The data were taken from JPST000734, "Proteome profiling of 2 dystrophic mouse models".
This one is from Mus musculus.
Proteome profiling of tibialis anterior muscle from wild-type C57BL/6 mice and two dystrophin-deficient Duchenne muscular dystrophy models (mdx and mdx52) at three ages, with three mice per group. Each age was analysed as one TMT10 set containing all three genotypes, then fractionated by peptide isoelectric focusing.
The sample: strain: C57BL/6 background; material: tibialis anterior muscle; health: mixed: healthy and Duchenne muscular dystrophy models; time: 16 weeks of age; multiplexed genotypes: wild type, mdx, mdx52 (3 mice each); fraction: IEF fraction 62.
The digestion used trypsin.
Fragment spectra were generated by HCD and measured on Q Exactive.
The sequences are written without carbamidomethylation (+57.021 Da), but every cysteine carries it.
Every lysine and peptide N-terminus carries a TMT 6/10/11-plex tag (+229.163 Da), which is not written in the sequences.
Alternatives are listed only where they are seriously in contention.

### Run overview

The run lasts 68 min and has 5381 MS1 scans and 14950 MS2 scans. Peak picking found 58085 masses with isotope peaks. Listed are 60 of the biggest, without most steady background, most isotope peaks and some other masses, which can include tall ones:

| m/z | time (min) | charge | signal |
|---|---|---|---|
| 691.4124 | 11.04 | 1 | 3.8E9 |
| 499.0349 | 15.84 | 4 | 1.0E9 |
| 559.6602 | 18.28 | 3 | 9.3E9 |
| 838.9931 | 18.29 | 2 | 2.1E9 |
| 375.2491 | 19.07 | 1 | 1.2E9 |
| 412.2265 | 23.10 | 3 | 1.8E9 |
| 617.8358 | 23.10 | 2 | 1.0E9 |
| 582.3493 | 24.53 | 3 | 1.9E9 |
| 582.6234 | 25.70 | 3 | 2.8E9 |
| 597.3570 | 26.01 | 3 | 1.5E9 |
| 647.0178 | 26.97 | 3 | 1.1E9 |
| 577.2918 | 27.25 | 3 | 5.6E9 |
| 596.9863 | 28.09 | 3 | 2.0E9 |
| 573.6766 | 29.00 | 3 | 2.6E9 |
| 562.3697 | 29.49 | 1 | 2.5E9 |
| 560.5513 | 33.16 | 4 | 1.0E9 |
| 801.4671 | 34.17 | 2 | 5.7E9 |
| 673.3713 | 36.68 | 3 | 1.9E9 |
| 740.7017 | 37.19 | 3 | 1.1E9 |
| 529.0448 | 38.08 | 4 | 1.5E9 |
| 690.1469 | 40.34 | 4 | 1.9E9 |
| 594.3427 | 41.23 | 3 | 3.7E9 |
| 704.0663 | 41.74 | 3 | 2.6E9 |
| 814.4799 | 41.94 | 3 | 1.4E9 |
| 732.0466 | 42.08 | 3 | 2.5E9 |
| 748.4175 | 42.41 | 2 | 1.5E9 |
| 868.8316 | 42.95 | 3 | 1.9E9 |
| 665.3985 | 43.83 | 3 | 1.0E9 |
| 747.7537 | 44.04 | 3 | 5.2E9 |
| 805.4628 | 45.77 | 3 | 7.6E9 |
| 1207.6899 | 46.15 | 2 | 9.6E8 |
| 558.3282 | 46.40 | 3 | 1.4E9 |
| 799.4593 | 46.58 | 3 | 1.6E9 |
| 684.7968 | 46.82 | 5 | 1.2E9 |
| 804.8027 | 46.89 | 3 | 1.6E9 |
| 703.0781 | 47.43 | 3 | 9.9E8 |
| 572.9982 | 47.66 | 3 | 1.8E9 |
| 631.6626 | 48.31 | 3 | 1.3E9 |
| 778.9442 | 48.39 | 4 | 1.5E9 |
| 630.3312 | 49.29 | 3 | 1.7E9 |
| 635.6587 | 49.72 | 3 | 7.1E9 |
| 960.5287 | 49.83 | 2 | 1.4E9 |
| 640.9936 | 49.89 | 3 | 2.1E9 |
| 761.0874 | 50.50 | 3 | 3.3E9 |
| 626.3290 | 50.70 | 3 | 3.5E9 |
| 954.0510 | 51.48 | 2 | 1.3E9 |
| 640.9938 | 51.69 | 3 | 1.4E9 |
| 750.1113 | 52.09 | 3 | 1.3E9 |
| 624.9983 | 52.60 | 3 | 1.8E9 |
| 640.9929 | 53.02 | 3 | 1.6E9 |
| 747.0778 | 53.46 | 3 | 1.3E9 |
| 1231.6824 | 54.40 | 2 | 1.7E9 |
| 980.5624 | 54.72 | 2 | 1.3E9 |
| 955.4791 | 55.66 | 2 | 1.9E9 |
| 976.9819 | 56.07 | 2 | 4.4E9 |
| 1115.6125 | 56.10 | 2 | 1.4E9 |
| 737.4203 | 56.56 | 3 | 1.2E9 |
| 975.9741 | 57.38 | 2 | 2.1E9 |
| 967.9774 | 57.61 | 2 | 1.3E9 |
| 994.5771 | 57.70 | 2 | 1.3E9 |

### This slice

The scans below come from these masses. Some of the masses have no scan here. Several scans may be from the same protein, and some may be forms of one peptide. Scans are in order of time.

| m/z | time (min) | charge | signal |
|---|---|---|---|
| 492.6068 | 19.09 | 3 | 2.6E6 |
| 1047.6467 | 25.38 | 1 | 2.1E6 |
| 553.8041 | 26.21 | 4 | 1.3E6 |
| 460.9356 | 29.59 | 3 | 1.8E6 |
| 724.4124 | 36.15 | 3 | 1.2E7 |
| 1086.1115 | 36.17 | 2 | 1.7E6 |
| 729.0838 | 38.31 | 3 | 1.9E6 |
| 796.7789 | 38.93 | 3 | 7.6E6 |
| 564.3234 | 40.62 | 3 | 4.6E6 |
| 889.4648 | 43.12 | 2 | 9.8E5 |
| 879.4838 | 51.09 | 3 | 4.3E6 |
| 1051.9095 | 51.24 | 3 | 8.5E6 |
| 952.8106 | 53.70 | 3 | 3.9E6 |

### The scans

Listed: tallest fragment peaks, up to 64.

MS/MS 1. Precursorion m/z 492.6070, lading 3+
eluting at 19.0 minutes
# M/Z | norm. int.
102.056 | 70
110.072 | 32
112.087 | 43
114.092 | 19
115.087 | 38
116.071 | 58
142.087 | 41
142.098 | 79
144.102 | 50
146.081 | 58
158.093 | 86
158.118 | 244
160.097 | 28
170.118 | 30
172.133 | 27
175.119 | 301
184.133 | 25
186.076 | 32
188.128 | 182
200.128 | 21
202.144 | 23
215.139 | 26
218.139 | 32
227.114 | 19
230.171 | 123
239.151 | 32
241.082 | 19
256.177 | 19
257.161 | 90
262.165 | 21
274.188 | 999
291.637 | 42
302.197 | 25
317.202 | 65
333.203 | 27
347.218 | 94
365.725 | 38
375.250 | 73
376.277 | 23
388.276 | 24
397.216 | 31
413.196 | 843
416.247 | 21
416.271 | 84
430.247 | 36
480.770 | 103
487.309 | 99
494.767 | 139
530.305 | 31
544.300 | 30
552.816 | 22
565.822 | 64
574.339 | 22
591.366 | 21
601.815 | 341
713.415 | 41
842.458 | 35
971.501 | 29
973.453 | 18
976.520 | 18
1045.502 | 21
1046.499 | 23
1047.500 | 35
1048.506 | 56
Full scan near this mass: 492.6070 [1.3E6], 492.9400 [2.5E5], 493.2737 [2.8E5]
What each peak is: 175.119 (y1), 274.188 (y2), 317.202 (b1), 416.271 (b2), 487.309 (b3), 574.339 (b4), 365.725 (b5++), 430.247 (b6++), 494.767 (b7++), 544.300 (b8++), 601.815 (b9++), 158.093 (y1-NH3), 256.177 (y2-H2O), 257.161 (y2-NH3), 713.415 (b5-NH3), 842.458 (b6-NH3), 971.501 (b7-NH3), 388.276 (a2), 102.056 (Imm-E), 112.087 (Imm-R-NH3), 230.171 (tag ion)
Possible sequences:
* SVASREEVDVR: very high, 99%
Source protein: Histidine--tRNA ligase, cytoplasmic (Hars1, Q61035)

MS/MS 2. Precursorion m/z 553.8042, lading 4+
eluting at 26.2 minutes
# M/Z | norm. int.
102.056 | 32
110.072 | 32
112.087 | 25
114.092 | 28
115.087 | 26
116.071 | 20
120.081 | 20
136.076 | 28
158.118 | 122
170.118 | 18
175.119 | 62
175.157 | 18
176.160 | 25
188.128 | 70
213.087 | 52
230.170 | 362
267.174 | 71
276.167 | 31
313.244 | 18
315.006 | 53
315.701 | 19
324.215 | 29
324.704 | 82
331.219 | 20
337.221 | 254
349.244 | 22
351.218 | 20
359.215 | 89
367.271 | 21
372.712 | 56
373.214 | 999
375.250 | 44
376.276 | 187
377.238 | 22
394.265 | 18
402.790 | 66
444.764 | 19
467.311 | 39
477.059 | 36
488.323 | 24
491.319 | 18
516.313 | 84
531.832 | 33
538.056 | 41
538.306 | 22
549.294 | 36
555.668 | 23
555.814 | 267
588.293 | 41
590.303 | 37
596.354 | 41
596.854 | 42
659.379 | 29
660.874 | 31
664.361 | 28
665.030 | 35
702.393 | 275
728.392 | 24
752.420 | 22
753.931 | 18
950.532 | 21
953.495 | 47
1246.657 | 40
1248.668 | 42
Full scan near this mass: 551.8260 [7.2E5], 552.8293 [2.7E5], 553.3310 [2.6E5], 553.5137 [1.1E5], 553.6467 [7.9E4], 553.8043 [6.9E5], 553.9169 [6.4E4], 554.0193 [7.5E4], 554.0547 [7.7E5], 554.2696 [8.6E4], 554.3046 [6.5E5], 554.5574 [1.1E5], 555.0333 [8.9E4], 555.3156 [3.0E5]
What each peak is: 376.276 (y1), 367.271 (y2++), 402.790 (y3++), 467.311 (y4++), 531.832 (y5++), 596.354 (y6++), 660.874 (y7++), 377.238 (b1), 267.174 (b2++), 315.701 (b3++), 373.214 (b4++), 516.313 (b2-NH3), 728.392 (b4-NH3), 349.244 (a1), 102.056 (Imm-E), 112.087 (Imm-R-NH3), 120.081 (Imm-F), 230.170 (tag ion), 596.854 (y6++ isotope)
Possible sequences:
* FRPDM(+15.99)EEEEAKK: very high, 99%
Source protein: Proteasome subunit beta type-7 (Psmb7, P70195)

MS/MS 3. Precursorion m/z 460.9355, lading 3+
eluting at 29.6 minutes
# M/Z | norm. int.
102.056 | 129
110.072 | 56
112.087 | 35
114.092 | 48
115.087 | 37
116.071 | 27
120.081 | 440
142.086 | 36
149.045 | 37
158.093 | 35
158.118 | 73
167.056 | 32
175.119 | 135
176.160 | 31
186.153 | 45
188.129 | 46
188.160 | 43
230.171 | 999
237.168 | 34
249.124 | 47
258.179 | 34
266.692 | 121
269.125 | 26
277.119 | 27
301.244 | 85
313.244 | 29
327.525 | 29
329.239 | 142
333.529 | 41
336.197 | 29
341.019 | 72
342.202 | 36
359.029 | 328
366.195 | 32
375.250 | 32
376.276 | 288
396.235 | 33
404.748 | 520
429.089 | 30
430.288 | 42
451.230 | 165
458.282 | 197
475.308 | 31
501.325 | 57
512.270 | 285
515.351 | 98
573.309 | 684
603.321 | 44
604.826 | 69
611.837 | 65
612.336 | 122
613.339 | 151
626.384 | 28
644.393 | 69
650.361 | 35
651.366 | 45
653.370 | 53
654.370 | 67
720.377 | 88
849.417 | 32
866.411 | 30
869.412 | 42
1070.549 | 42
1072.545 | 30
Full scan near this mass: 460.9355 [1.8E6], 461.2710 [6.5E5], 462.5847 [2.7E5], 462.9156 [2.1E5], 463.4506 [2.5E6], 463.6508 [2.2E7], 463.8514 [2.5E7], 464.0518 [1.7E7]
What each peak is: 376.276 (y1), 266.692 (y2++), 404.748 (y4++), 329.239 (b1), 458.282 (b2), 573.309 (b3), 720.377 (b4), 849.417 (b5), 515.351 (y2-NH3), 258.179 (y2-NH3++), 644.393 (y3-NH3), 396.235 (y4-NH3++), 301.244 (a1), 430.288 (a2), 249.124 (FE-CO internal), 277.119 (FE internal), 102.056 (Imm-E), 112.087 (Imm-R-NH3), 120.081 (Imm-F), 230.171 (tag ion)
Possible sequences:
* VEDFERK: very high, 99%
Source protein: Ectonucleoside triphosphate diphosphohydrolase 5 (Entpd5, Q9WUZ9)

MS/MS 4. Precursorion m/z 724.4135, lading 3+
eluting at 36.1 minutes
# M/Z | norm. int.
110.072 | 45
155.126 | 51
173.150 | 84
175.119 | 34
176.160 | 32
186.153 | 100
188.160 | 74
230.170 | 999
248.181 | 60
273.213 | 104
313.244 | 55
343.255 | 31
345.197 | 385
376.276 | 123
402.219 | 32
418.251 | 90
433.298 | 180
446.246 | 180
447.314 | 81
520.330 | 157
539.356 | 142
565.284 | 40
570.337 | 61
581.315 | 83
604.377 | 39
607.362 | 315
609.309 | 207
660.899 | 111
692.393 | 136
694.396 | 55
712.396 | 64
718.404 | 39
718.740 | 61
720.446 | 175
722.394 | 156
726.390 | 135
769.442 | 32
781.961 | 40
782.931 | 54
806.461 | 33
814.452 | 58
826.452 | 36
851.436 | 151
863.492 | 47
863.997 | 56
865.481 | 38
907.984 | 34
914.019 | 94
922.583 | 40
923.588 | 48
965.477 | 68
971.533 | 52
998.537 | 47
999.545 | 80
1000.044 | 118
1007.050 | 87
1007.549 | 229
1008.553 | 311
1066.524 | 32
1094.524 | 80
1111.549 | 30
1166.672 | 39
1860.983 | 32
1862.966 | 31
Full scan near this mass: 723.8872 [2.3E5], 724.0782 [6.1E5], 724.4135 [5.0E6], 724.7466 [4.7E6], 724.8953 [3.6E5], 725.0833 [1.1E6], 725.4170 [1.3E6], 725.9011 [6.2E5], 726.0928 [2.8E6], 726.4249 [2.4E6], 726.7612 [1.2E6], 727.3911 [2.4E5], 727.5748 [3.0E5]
What each peak is: 376.276 (y1), 433.298 (y2), 520.330 (y3), 607.362 (y4), 720.446 (y5), 539.356 (y6++), 660.899 (y8++), 781.961 (y10++), 863.492 (y11++), 914.019 (y12++), 345.197 (b1), 446.246 (b2), 609.309 (b3), 722.394 (b4), 851.436 (b5), 965.477 (b6), 1094.524 (b7), 726.390 (b8++), 782.931 (b9++), 826.452 (b10++), 418.251 (a2), 581.315 (a3), 694.396 (a4), 1066.524 (a7), 718.404 (precursor-H2O+++), 718.740 (precursor-NH3+++), 230.170 (tag ion), 863.997 (y11++ isotope)
Possible sequences:
* DTYLENEKLSSGK: very high, 99%
Source protein: Dolichyl-diphosphooligosaccharide--protein glycosyltransferase subunit 1 (Rpn1, Q91YQ5)

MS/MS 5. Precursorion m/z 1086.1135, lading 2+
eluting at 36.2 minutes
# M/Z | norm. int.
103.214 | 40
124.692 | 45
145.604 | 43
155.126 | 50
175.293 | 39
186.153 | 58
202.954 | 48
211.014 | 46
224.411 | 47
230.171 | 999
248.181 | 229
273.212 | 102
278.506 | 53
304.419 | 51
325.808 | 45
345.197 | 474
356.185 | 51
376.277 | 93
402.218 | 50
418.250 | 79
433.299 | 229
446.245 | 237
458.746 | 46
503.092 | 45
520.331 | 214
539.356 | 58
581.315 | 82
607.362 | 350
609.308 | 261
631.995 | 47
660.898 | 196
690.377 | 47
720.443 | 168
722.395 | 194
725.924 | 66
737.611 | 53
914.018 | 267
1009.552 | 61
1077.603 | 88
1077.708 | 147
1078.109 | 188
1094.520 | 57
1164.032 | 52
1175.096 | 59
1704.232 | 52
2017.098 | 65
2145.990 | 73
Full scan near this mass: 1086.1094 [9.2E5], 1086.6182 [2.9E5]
The same neutral mass as scan 4, at another charge and at about the same time. Recurring here: scan 4's y1, y2, y3, y4, y5, y6++, y8++ and y12++.
What each peak is: 376.277 (y1), 433.299 (y2), 520.331 (y3), 607.362 (y4), 720.443 (y5), 1077.708 (y6), 539.356 (y6++), 660.898 (y8++), 914.018 (y12++), 345.197 (b1), 446.245 (b2), 609.308 (b3), 722.395 (b4), 1094.520 (b7), 418.250 (a2), 581.315 (a3), 1077.603 (precursor-NH3++), 230.171 (tag ion), 1078.109 (precursor-NH3++ isotope)
Possible sequences:
* DTYLENEKLSSGK: very high, 99%
Source protein: Dolichyl-diphosphooligosaccharide--protein glycosyltransferase subunit 1 (Rpn1, Q91YQ5)

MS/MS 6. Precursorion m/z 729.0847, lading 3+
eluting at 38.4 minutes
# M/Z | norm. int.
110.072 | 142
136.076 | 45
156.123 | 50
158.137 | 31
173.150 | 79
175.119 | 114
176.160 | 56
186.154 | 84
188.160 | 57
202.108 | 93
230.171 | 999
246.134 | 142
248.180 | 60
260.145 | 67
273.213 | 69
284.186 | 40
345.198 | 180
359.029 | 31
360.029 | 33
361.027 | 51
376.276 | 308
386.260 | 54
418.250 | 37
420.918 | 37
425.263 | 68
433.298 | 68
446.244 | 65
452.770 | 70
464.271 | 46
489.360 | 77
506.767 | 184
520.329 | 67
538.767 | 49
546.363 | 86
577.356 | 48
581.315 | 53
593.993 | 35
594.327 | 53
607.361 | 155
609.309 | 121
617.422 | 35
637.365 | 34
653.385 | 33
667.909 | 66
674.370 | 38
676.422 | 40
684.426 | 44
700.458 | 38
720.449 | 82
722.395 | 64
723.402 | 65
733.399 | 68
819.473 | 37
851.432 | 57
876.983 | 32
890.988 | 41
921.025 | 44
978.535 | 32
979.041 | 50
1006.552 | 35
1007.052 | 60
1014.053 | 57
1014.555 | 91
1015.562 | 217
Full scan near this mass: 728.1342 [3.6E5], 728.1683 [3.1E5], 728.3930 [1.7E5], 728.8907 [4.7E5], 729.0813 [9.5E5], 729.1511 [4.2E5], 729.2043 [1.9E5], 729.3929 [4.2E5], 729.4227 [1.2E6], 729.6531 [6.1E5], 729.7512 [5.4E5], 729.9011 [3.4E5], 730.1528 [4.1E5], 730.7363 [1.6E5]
Compared with scan 4, this peptide measures about 14.01 Da heavier. The peaks in common include that scan's b3, b4, b5, y1, y2, y3, y4 and y5. Moved by the same mass, divided by the ion's charge: scan 4's b8++ to 733.399, y8++ to 667.909, y12++ to 921.025.
What each peak is: 376.276 (y1), 433.298 (y2), 520.329 (y3), 607.361 (y4), 720.449 (y5), 667.909 (y8++), 921.025 (y12++), 345.198 (b1), 446.244 (b2), 609.309 (b3), 722.395 (b4), 851.432 (b5), 733.399 (b8++), 876.983 (b11++), 418.250 (a2), 581.315 (a3), 723.402 (precursor-NH3+++), 136.076 (Imm-Y), 230.171 (tag ion)
Possible sequences:
* DTYLENE(+14.02)KLSSGK: high, 85%
* another sequence or form: very low, 15%
Source protein: Dolichyl-diphosphooligosaccharide--protein glycosyltransferase subunit 1 (Rpn1, Q91YQ5)

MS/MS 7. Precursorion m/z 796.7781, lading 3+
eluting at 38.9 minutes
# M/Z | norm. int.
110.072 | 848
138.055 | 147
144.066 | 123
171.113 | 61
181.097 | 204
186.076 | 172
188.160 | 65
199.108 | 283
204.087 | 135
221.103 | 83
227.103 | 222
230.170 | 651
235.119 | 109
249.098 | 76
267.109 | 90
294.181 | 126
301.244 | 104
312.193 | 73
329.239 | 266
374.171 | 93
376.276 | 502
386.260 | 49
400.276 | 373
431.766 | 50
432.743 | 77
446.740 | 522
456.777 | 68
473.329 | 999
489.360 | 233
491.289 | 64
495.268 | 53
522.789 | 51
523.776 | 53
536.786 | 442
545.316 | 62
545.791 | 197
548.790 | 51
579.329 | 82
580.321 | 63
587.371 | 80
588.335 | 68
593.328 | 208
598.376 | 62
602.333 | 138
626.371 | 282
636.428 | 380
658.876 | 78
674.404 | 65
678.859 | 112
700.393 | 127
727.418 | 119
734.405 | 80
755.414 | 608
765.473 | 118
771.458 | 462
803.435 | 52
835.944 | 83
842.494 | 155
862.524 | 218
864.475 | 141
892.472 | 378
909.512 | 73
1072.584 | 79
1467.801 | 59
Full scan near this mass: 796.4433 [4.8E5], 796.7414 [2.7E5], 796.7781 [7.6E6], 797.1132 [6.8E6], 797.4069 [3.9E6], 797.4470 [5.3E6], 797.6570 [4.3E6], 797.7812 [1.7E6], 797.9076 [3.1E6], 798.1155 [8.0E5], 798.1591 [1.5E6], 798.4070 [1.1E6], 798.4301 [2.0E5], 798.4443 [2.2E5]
What each peak is: 376.276 (y1), 473.329 (y2), 587.371 (y3), 674.404 (y4), 771.458 (y5), 842.494 (y6), 1072.584 (y8), 329.239 (b1), 400.276 (b2), 626.371 (b4), 755.414 (b5), 892.472 (b6), 446.740 (b6++), 495.268 (b7++), 545.791 (b8++), 602.333 (b9++), 658.876 (b10++), 301.244 (a1), 598.376 (a4), 727.418 (a5), 864.475 (a6), 171.113 (PT-CO internal), 181.097 (PT-H2O internal), 199.108 (PT internal), 227.103 (PE internal), 235.119 (HP internal), 249.098 (EH-H2O internal), 267.109 (EH internal), 294.181 (PTL-H2O internal), 312.193 (PTL internal), 110.072 (Imm-H), 230.170 (tag ion)
Possible sequences:
* VAPEEHPTLLTEAPSNPK: moderate, 75%
* another sequence or form: very low, 25%

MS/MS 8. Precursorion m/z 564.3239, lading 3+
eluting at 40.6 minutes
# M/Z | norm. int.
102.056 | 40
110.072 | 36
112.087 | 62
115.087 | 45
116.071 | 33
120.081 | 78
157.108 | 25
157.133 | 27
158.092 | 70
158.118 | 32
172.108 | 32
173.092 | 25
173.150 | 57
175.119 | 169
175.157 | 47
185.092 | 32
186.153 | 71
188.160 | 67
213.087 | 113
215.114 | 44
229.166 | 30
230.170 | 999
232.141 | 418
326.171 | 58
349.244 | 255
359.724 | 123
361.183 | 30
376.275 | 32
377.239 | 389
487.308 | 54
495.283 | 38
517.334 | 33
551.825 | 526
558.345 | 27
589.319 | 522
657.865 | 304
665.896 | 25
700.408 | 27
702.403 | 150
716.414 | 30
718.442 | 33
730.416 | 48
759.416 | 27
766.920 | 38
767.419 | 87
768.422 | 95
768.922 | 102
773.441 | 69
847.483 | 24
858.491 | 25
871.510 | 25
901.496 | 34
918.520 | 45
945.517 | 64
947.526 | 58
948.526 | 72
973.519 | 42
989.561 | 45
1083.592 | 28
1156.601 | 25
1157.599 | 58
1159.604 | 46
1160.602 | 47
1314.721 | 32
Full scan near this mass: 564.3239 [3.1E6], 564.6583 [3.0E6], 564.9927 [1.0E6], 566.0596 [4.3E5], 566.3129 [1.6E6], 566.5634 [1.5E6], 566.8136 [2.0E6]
What each peak is: 175.119 (y1), 232.141 (y2), 361.183 (y3), 718.442 (y4), 359.724 (y4++), 847.483 (y5), 918.520 (y6), 989.561 (y7), 495.283 (y7++), 551.825 (y8++), 1314.721 (y10), 657.865 (y10++), 377.239 (b1), 589.319 (b3), 702.403 (b4), 773.441 (b5), 973.519 (b7), 665.896 (b8++), 730.416 (b9++), 157.108 (y1-H2O), 158.092 (y1-NH3), 215.114 (y2-NH3), 901.496 (y6-NH3), 349.244 (a1), 185.092 (PD-CO internal), 213.087 (PD internal), 326.171 (PDL internal), 487.308 (EK internal), 558.345 (AEK internal), 102.056 (Imm-E), 112.087 (Imm-R-NH3), 120.081 (Imm-F), 230.170 (tag ion)
Possible sequences:
* FPDLAAEKEGR: very high, 99%
Source protein: Coiled-coil domain-containing protein 25 (Ccdc25, Q78PG9)

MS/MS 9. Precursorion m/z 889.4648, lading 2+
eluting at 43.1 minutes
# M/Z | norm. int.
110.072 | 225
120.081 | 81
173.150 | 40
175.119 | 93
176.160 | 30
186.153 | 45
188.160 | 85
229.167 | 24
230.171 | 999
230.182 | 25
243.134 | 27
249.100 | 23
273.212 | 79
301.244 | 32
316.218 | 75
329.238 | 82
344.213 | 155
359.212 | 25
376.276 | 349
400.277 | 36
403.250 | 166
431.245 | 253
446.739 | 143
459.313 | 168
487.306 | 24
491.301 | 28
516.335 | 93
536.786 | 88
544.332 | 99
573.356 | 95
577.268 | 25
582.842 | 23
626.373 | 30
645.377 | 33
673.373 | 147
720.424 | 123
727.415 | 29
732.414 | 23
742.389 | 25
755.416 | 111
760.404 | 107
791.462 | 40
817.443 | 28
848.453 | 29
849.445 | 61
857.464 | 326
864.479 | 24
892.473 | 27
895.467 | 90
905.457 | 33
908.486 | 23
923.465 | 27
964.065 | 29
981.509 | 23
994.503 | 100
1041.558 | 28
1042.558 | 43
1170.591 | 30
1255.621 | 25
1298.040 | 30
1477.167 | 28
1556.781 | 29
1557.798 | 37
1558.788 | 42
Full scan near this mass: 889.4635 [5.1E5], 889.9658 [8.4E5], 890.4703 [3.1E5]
What each peak is: 376.276 (y1), 344.213 (b1), 431.245 (b2), 544.332 (b3), 673.373 (b4), 760.404 (b5), 923.465 (b6), 994.503 (b7), 1255.621 (b9), 459.313 (y2-CH4SO), 573.356 (y3-CH4SO), 720.424 (y4-CH4SO), 791.462 (y5-CH4SO), 1041.558 (y7-CH4SO), 742.389 (b5-H2O), 905.457 (b6-H2O), 316.218 (a1), 403.250 (a2), 516.335 (a3), 645.377 (a4), 732.414 (a5), 895.467 (a6), 857.464 (precursor-CH4SO++), 120.081 (Imm-F), 230.171 (tag ion)
Possible sequences:
* NSLESYAFNM(+15.99)K: very high, 99%
Source protein: Heat shock cognate 71 kDa protein (Hspa8, P63017)

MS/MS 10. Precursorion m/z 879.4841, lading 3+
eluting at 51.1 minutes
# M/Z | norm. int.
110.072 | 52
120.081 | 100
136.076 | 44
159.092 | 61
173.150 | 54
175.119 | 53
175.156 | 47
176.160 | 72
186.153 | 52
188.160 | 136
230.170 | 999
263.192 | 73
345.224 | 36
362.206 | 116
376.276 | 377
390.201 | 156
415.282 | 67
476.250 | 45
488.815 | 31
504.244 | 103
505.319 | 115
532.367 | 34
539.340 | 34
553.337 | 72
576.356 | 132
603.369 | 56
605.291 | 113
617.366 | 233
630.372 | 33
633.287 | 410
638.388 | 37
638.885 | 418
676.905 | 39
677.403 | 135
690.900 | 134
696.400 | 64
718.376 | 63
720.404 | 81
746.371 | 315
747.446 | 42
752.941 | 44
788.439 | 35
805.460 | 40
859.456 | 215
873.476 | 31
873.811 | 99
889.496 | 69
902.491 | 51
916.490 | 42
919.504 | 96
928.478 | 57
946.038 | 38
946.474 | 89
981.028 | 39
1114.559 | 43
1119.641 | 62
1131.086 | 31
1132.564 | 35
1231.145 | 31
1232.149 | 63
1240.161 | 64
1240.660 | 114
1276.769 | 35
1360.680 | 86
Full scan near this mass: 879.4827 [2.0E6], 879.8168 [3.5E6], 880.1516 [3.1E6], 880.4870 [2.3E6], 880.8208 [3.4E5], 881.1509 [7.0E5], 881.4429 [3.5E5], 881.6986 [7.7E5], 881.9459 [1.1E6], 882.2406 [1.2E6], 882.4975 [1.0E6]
What each peak is: 376.276 (y1), 505.319 (y2), 576.356 (y3), 677.403 (y4), 805.460 (y5), 919.504 (y6), 1276.769 (y7), 638.885 (y7++), 696.400 (y8++), 752.941 (y9++), 889.496 (y11++), 946.038 (y12++), 390.201 (b1), 504.244 (b2), 633.287 (b3), 746.371 (b4), 859.456 (b5), 1132.564 (b7), 1360.680 (b9), 916.490 (b11++), 1131.086 (b15++), 788.439 (y5-NH3), 630.372 (y7-NH3++), 928.478 (b6-H2O), 1114.559 (b7-H2O), 362.206 (a1), 476.250 (a2), 605.291 (a3), 718.376 (a4), 873.476 (precursor-H2O+++), 873.811 (precursor-NH3+++), 159.092 (Imm-W), 230.170 (tag ion)
Possible sequences:
* CNEIISWLDKNQTAEK: very high, 99%
Source protein: Heat shock cognate 71 kDa protein (Hspa8, P63017)

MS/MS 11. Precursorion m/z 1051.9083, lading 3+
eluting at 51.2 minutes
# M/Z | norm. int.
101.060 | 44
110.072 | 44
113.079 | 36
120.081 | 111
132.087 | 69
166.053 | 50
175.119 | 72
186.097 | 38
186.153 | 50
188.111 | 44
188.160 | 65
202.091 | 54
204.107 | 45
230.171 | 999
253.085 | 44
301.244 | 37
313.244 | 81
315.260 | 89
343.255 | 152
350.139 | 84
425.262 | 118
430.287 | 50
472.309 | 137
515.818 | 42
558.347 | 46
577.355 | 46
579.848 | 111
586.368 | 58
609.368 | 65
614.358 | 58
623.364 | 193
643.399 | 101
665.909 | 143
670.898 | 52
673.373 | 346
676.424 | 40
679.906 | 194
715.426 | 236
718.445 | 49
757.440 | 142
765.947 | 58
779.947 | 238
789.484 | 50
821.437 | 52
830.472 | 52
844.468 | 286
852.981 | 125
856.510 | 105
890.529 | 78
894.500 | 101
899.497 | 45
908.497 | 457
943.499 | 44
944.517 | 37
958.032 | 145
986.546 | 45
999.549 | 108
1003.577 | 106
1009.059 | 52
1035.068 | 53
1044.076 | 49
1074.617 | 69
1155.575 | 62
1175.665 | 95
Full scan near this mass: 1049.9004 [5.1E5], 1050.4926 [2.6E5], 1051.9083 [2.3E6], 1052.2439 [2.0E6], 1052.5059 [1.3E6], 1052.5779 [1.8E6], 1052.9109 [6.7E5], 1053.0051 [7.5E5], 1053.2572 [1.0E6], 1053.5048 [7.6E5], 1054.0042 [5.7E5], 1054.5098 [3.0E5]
What each peak is: 166.053 (y1), 253.085 (y2), 350.139 (y3), 821.437 (y5), 343.255 (b1), 430.287 (b2), 558.347 (b3), 673.373 (b4), 515.818 (b5++), 579.848 (b6++), 623.364 (b7++), 679.906 (b8++), 715.426 (b9++), 779.947 (b10++), 844.468 (b11++), 908.497 (b12++), 958.032 (b13++), 1044.076 (b15++), 643.399 (y4-CH4SO), 757.440 (y5-CH4SO), 856.510 (y6-CH4SO), 1003.577 (y7-CH4SO), 1074.617 (y8-CH4SO), 1175.665 (y9-CH4SO), 614.358 (b7-H2O++), 670.898 (b8-H2O++), 899.497 (b12-H2O++), 999.549 (b14-H2O++), 1035.068 (b15-H2O++), 315.260 (a1), 472.309 (NK internal), 718.445 (FVNK internal), 120.081 (Imm-F), 230.171 (tag ion)
Possible sequences:
* LSQDKQSLAEEQVTAFVNKPSM(+15.99): very high, 98%
Source protein: Junctophilin-1 (Jph1, Q9ET80)

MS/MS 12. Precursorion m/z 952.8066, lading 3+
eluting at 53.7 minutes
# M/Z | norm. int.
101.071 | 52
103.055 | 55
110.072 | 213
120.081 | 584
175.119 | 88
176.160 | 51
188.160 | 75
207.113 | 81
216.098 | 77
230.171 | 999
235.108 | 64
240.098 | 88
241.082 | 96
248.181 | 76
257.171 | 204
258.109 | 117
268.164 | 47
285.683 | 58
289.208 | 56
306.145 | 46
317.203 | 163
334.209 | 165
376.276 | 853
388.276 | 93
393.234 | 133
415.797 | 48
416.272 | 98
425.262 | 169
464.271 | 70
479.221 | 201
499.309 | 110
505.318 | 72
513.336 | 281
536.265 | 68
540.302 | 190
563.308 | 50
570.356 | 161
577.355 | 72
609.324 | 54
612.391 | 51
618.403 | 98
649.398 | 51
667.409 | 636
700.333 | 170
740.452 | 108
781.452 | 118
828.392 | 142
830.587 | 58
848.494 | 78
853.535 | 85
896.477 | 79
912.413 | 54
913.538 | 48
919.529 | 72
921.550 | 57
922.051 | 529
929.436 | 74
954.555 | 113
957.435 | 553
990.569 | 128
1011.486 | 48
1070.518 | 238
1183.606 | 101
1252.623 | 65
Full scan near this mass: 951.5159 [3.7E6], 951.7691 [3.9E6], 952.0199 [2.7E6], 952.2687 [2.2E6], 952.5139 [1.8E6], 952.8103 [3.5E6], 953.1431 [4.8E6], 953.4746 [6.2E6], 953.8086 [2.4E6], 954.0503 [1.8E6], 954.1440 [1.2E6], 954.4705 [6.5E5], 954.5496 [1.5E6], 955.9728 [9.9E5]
What each peak is: 376.276 (y1), 513.336 (y2), 257.171 (y2++), 570.356 (y3), 285.683 (y3++), 667.409 (y4), 334.209 (y4++), 781.452 (y5), 896.477 (y6), 393.234 (b1), 540.302 (b2), 700.333 (b3), 828.392 (b4), 957.435 (b5), 1070.518 (b6), 1183.606 (b7), 649.398 (y4-H2O), 1252.623 (b8-H2O), 929.436 (a5), 207.113 (SF-CO internal), 216.098 (SQ internal), 235.108 (SF internal), 240.098 (QE-H2O internal), 258.109 (QE internal), 306.145 (SFA internal), 101.071 (Imm-Q), 110.072 (Imm-H), 120.081 (Imm-F), 230.171 (tag ion)
Possible sequences:
* YFCQEILSFASQQEDNPGHK: very high, 99%
Source protein: Trafficking protein particle complex subunit 10 (Trappc10, Q3TLI0)

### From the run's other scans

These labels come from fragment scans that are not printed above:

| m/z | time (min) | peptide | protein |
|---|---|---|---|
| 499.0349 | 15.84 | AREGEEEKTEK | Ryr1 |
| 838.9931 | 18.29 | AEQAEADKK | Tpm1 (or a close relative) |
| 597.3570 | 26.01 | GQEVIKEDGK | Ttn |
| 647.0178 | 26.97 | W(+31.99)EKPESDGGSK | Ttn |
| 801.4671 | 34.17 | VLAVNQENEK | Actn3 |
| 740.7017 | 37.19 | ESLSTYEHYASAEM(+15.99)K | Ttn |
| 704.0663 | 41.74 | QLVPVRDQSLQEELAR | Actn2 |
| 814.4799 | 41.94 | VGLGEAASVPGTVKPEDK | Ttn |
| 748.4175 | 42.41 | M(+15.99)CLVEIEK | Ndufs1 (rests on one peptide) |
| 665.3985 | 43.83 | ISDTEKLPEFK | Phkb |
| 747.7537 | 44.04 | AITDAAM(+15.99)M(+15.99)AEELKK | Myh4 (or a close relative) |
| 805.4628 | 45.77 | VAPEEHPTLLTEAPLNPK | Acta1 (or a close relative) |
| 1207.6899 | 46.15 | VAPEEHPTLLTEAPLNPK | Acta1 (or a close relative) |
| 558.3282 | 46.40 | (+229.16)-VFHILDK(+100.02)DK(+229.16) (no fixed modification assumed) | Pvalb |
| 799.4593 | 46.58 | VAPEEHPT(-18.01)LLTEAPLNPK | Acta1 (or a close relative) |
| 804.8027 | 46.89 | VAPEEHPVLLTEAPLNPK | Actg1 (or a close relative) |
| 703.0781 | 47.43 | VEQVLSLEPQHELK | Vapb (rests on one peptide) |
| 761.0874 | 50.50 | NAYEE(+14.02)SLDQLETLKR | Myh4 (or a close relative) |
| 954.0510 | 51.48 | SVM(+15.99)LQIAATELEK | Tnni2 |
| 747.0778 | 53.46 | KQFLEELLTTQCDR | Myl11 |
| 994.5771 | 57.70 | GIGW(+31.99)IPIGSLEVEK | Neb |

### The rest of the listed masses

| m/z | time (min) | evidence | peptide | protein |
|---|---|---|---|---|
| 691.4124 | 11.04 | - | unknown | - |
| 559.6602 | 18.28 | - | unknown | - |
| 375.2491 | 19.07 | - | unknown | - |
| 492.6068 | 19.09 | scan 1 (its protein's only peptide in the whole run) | SVASREEVDVR | Hars1 (rests on one peptide) |
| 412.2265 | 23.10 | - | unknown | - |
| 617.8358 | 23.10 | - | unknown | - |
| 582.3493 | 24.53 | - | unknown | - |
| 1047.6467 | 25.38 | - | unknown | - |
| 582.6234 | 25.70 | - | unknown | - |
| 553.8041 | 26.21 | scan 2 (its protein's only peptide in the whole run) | FRPDM(+15.99)EEEEAKK | Psmb7 (rests on one peptide) |
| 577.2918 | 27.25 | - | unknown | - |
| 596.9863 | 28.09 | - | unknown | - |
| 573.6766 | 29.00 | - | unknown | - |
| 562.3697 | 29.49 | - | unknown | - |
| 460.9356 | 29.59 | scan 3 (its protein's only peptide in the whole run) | VEDFERK | Entpd5 (rests on one peptide) |
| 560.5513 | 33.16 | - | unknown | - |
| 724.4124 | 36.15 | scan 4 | DTYLENEKLSSGK | Rpn1 |
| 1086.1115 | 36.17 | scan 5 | DTYLENEKLSSGK | Rpn1 |
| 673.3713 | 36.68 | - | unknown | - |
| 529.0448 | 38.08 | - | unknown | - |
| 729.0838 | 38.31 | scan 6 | DTYLENE(+14.02)KLSSGK | Rpn1 |
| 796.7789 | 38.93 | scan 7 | VAPEEHPTLLTEAPSNPK (uncertain) | - |
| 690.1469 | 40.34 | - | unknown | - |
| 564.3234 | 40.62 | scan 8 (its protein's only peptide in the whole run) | FPDLAAEKEGR | Ccdc25 (rests on one peptide) |
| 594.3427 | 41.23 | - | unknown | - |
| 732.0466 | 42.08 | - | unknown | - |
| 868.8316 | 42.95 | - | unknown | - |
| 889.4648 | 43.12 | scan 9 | NSLESYAFNM(+15.99)K | Hspa8 |
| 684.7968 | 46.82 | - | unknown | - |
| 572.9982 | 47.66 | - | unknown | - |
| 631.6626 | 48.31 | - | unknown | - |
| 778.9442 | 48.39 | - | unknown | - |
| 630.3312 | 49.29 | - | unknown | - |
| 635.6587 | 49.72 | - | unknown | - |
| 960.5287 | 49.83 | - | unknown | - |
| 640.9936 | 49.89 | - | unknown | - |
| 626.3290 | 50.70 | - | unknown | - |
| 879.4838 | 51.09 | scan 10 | CNEIISWLDKNQTAEK | Hspa8 |
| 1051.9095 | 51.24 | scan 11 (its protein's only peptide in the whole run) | LSQDKQSLAEEQVTAFVNKPSM(+15.99) | Jph1 (rests on one peptide) |
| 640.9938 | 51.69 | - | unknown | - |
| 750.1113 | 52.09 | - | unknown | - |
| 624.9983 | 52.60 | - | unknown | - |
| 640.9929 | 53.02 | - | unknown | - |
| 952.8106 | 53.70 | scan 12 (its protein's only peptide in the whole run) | YFCQEILSFASQQEDNPGHK | Trappc10 (rests on one peptide) |
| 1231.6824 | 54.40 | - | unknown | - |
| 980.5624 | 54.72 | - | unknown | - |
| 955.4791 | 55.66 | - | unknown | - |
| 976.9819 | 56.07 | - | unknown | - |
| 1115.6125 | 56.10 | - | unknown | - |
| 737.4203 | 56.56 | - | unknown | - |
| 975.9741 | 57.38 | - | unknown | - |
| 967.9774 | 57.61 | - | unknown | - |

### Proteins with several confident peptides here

- Scans 9 and 10: 2 peptides of Heat shock cognate 71 kDa protein (Hspa8, P63017). These scans cover residues 540-550 and 574-589 of its 646 residues.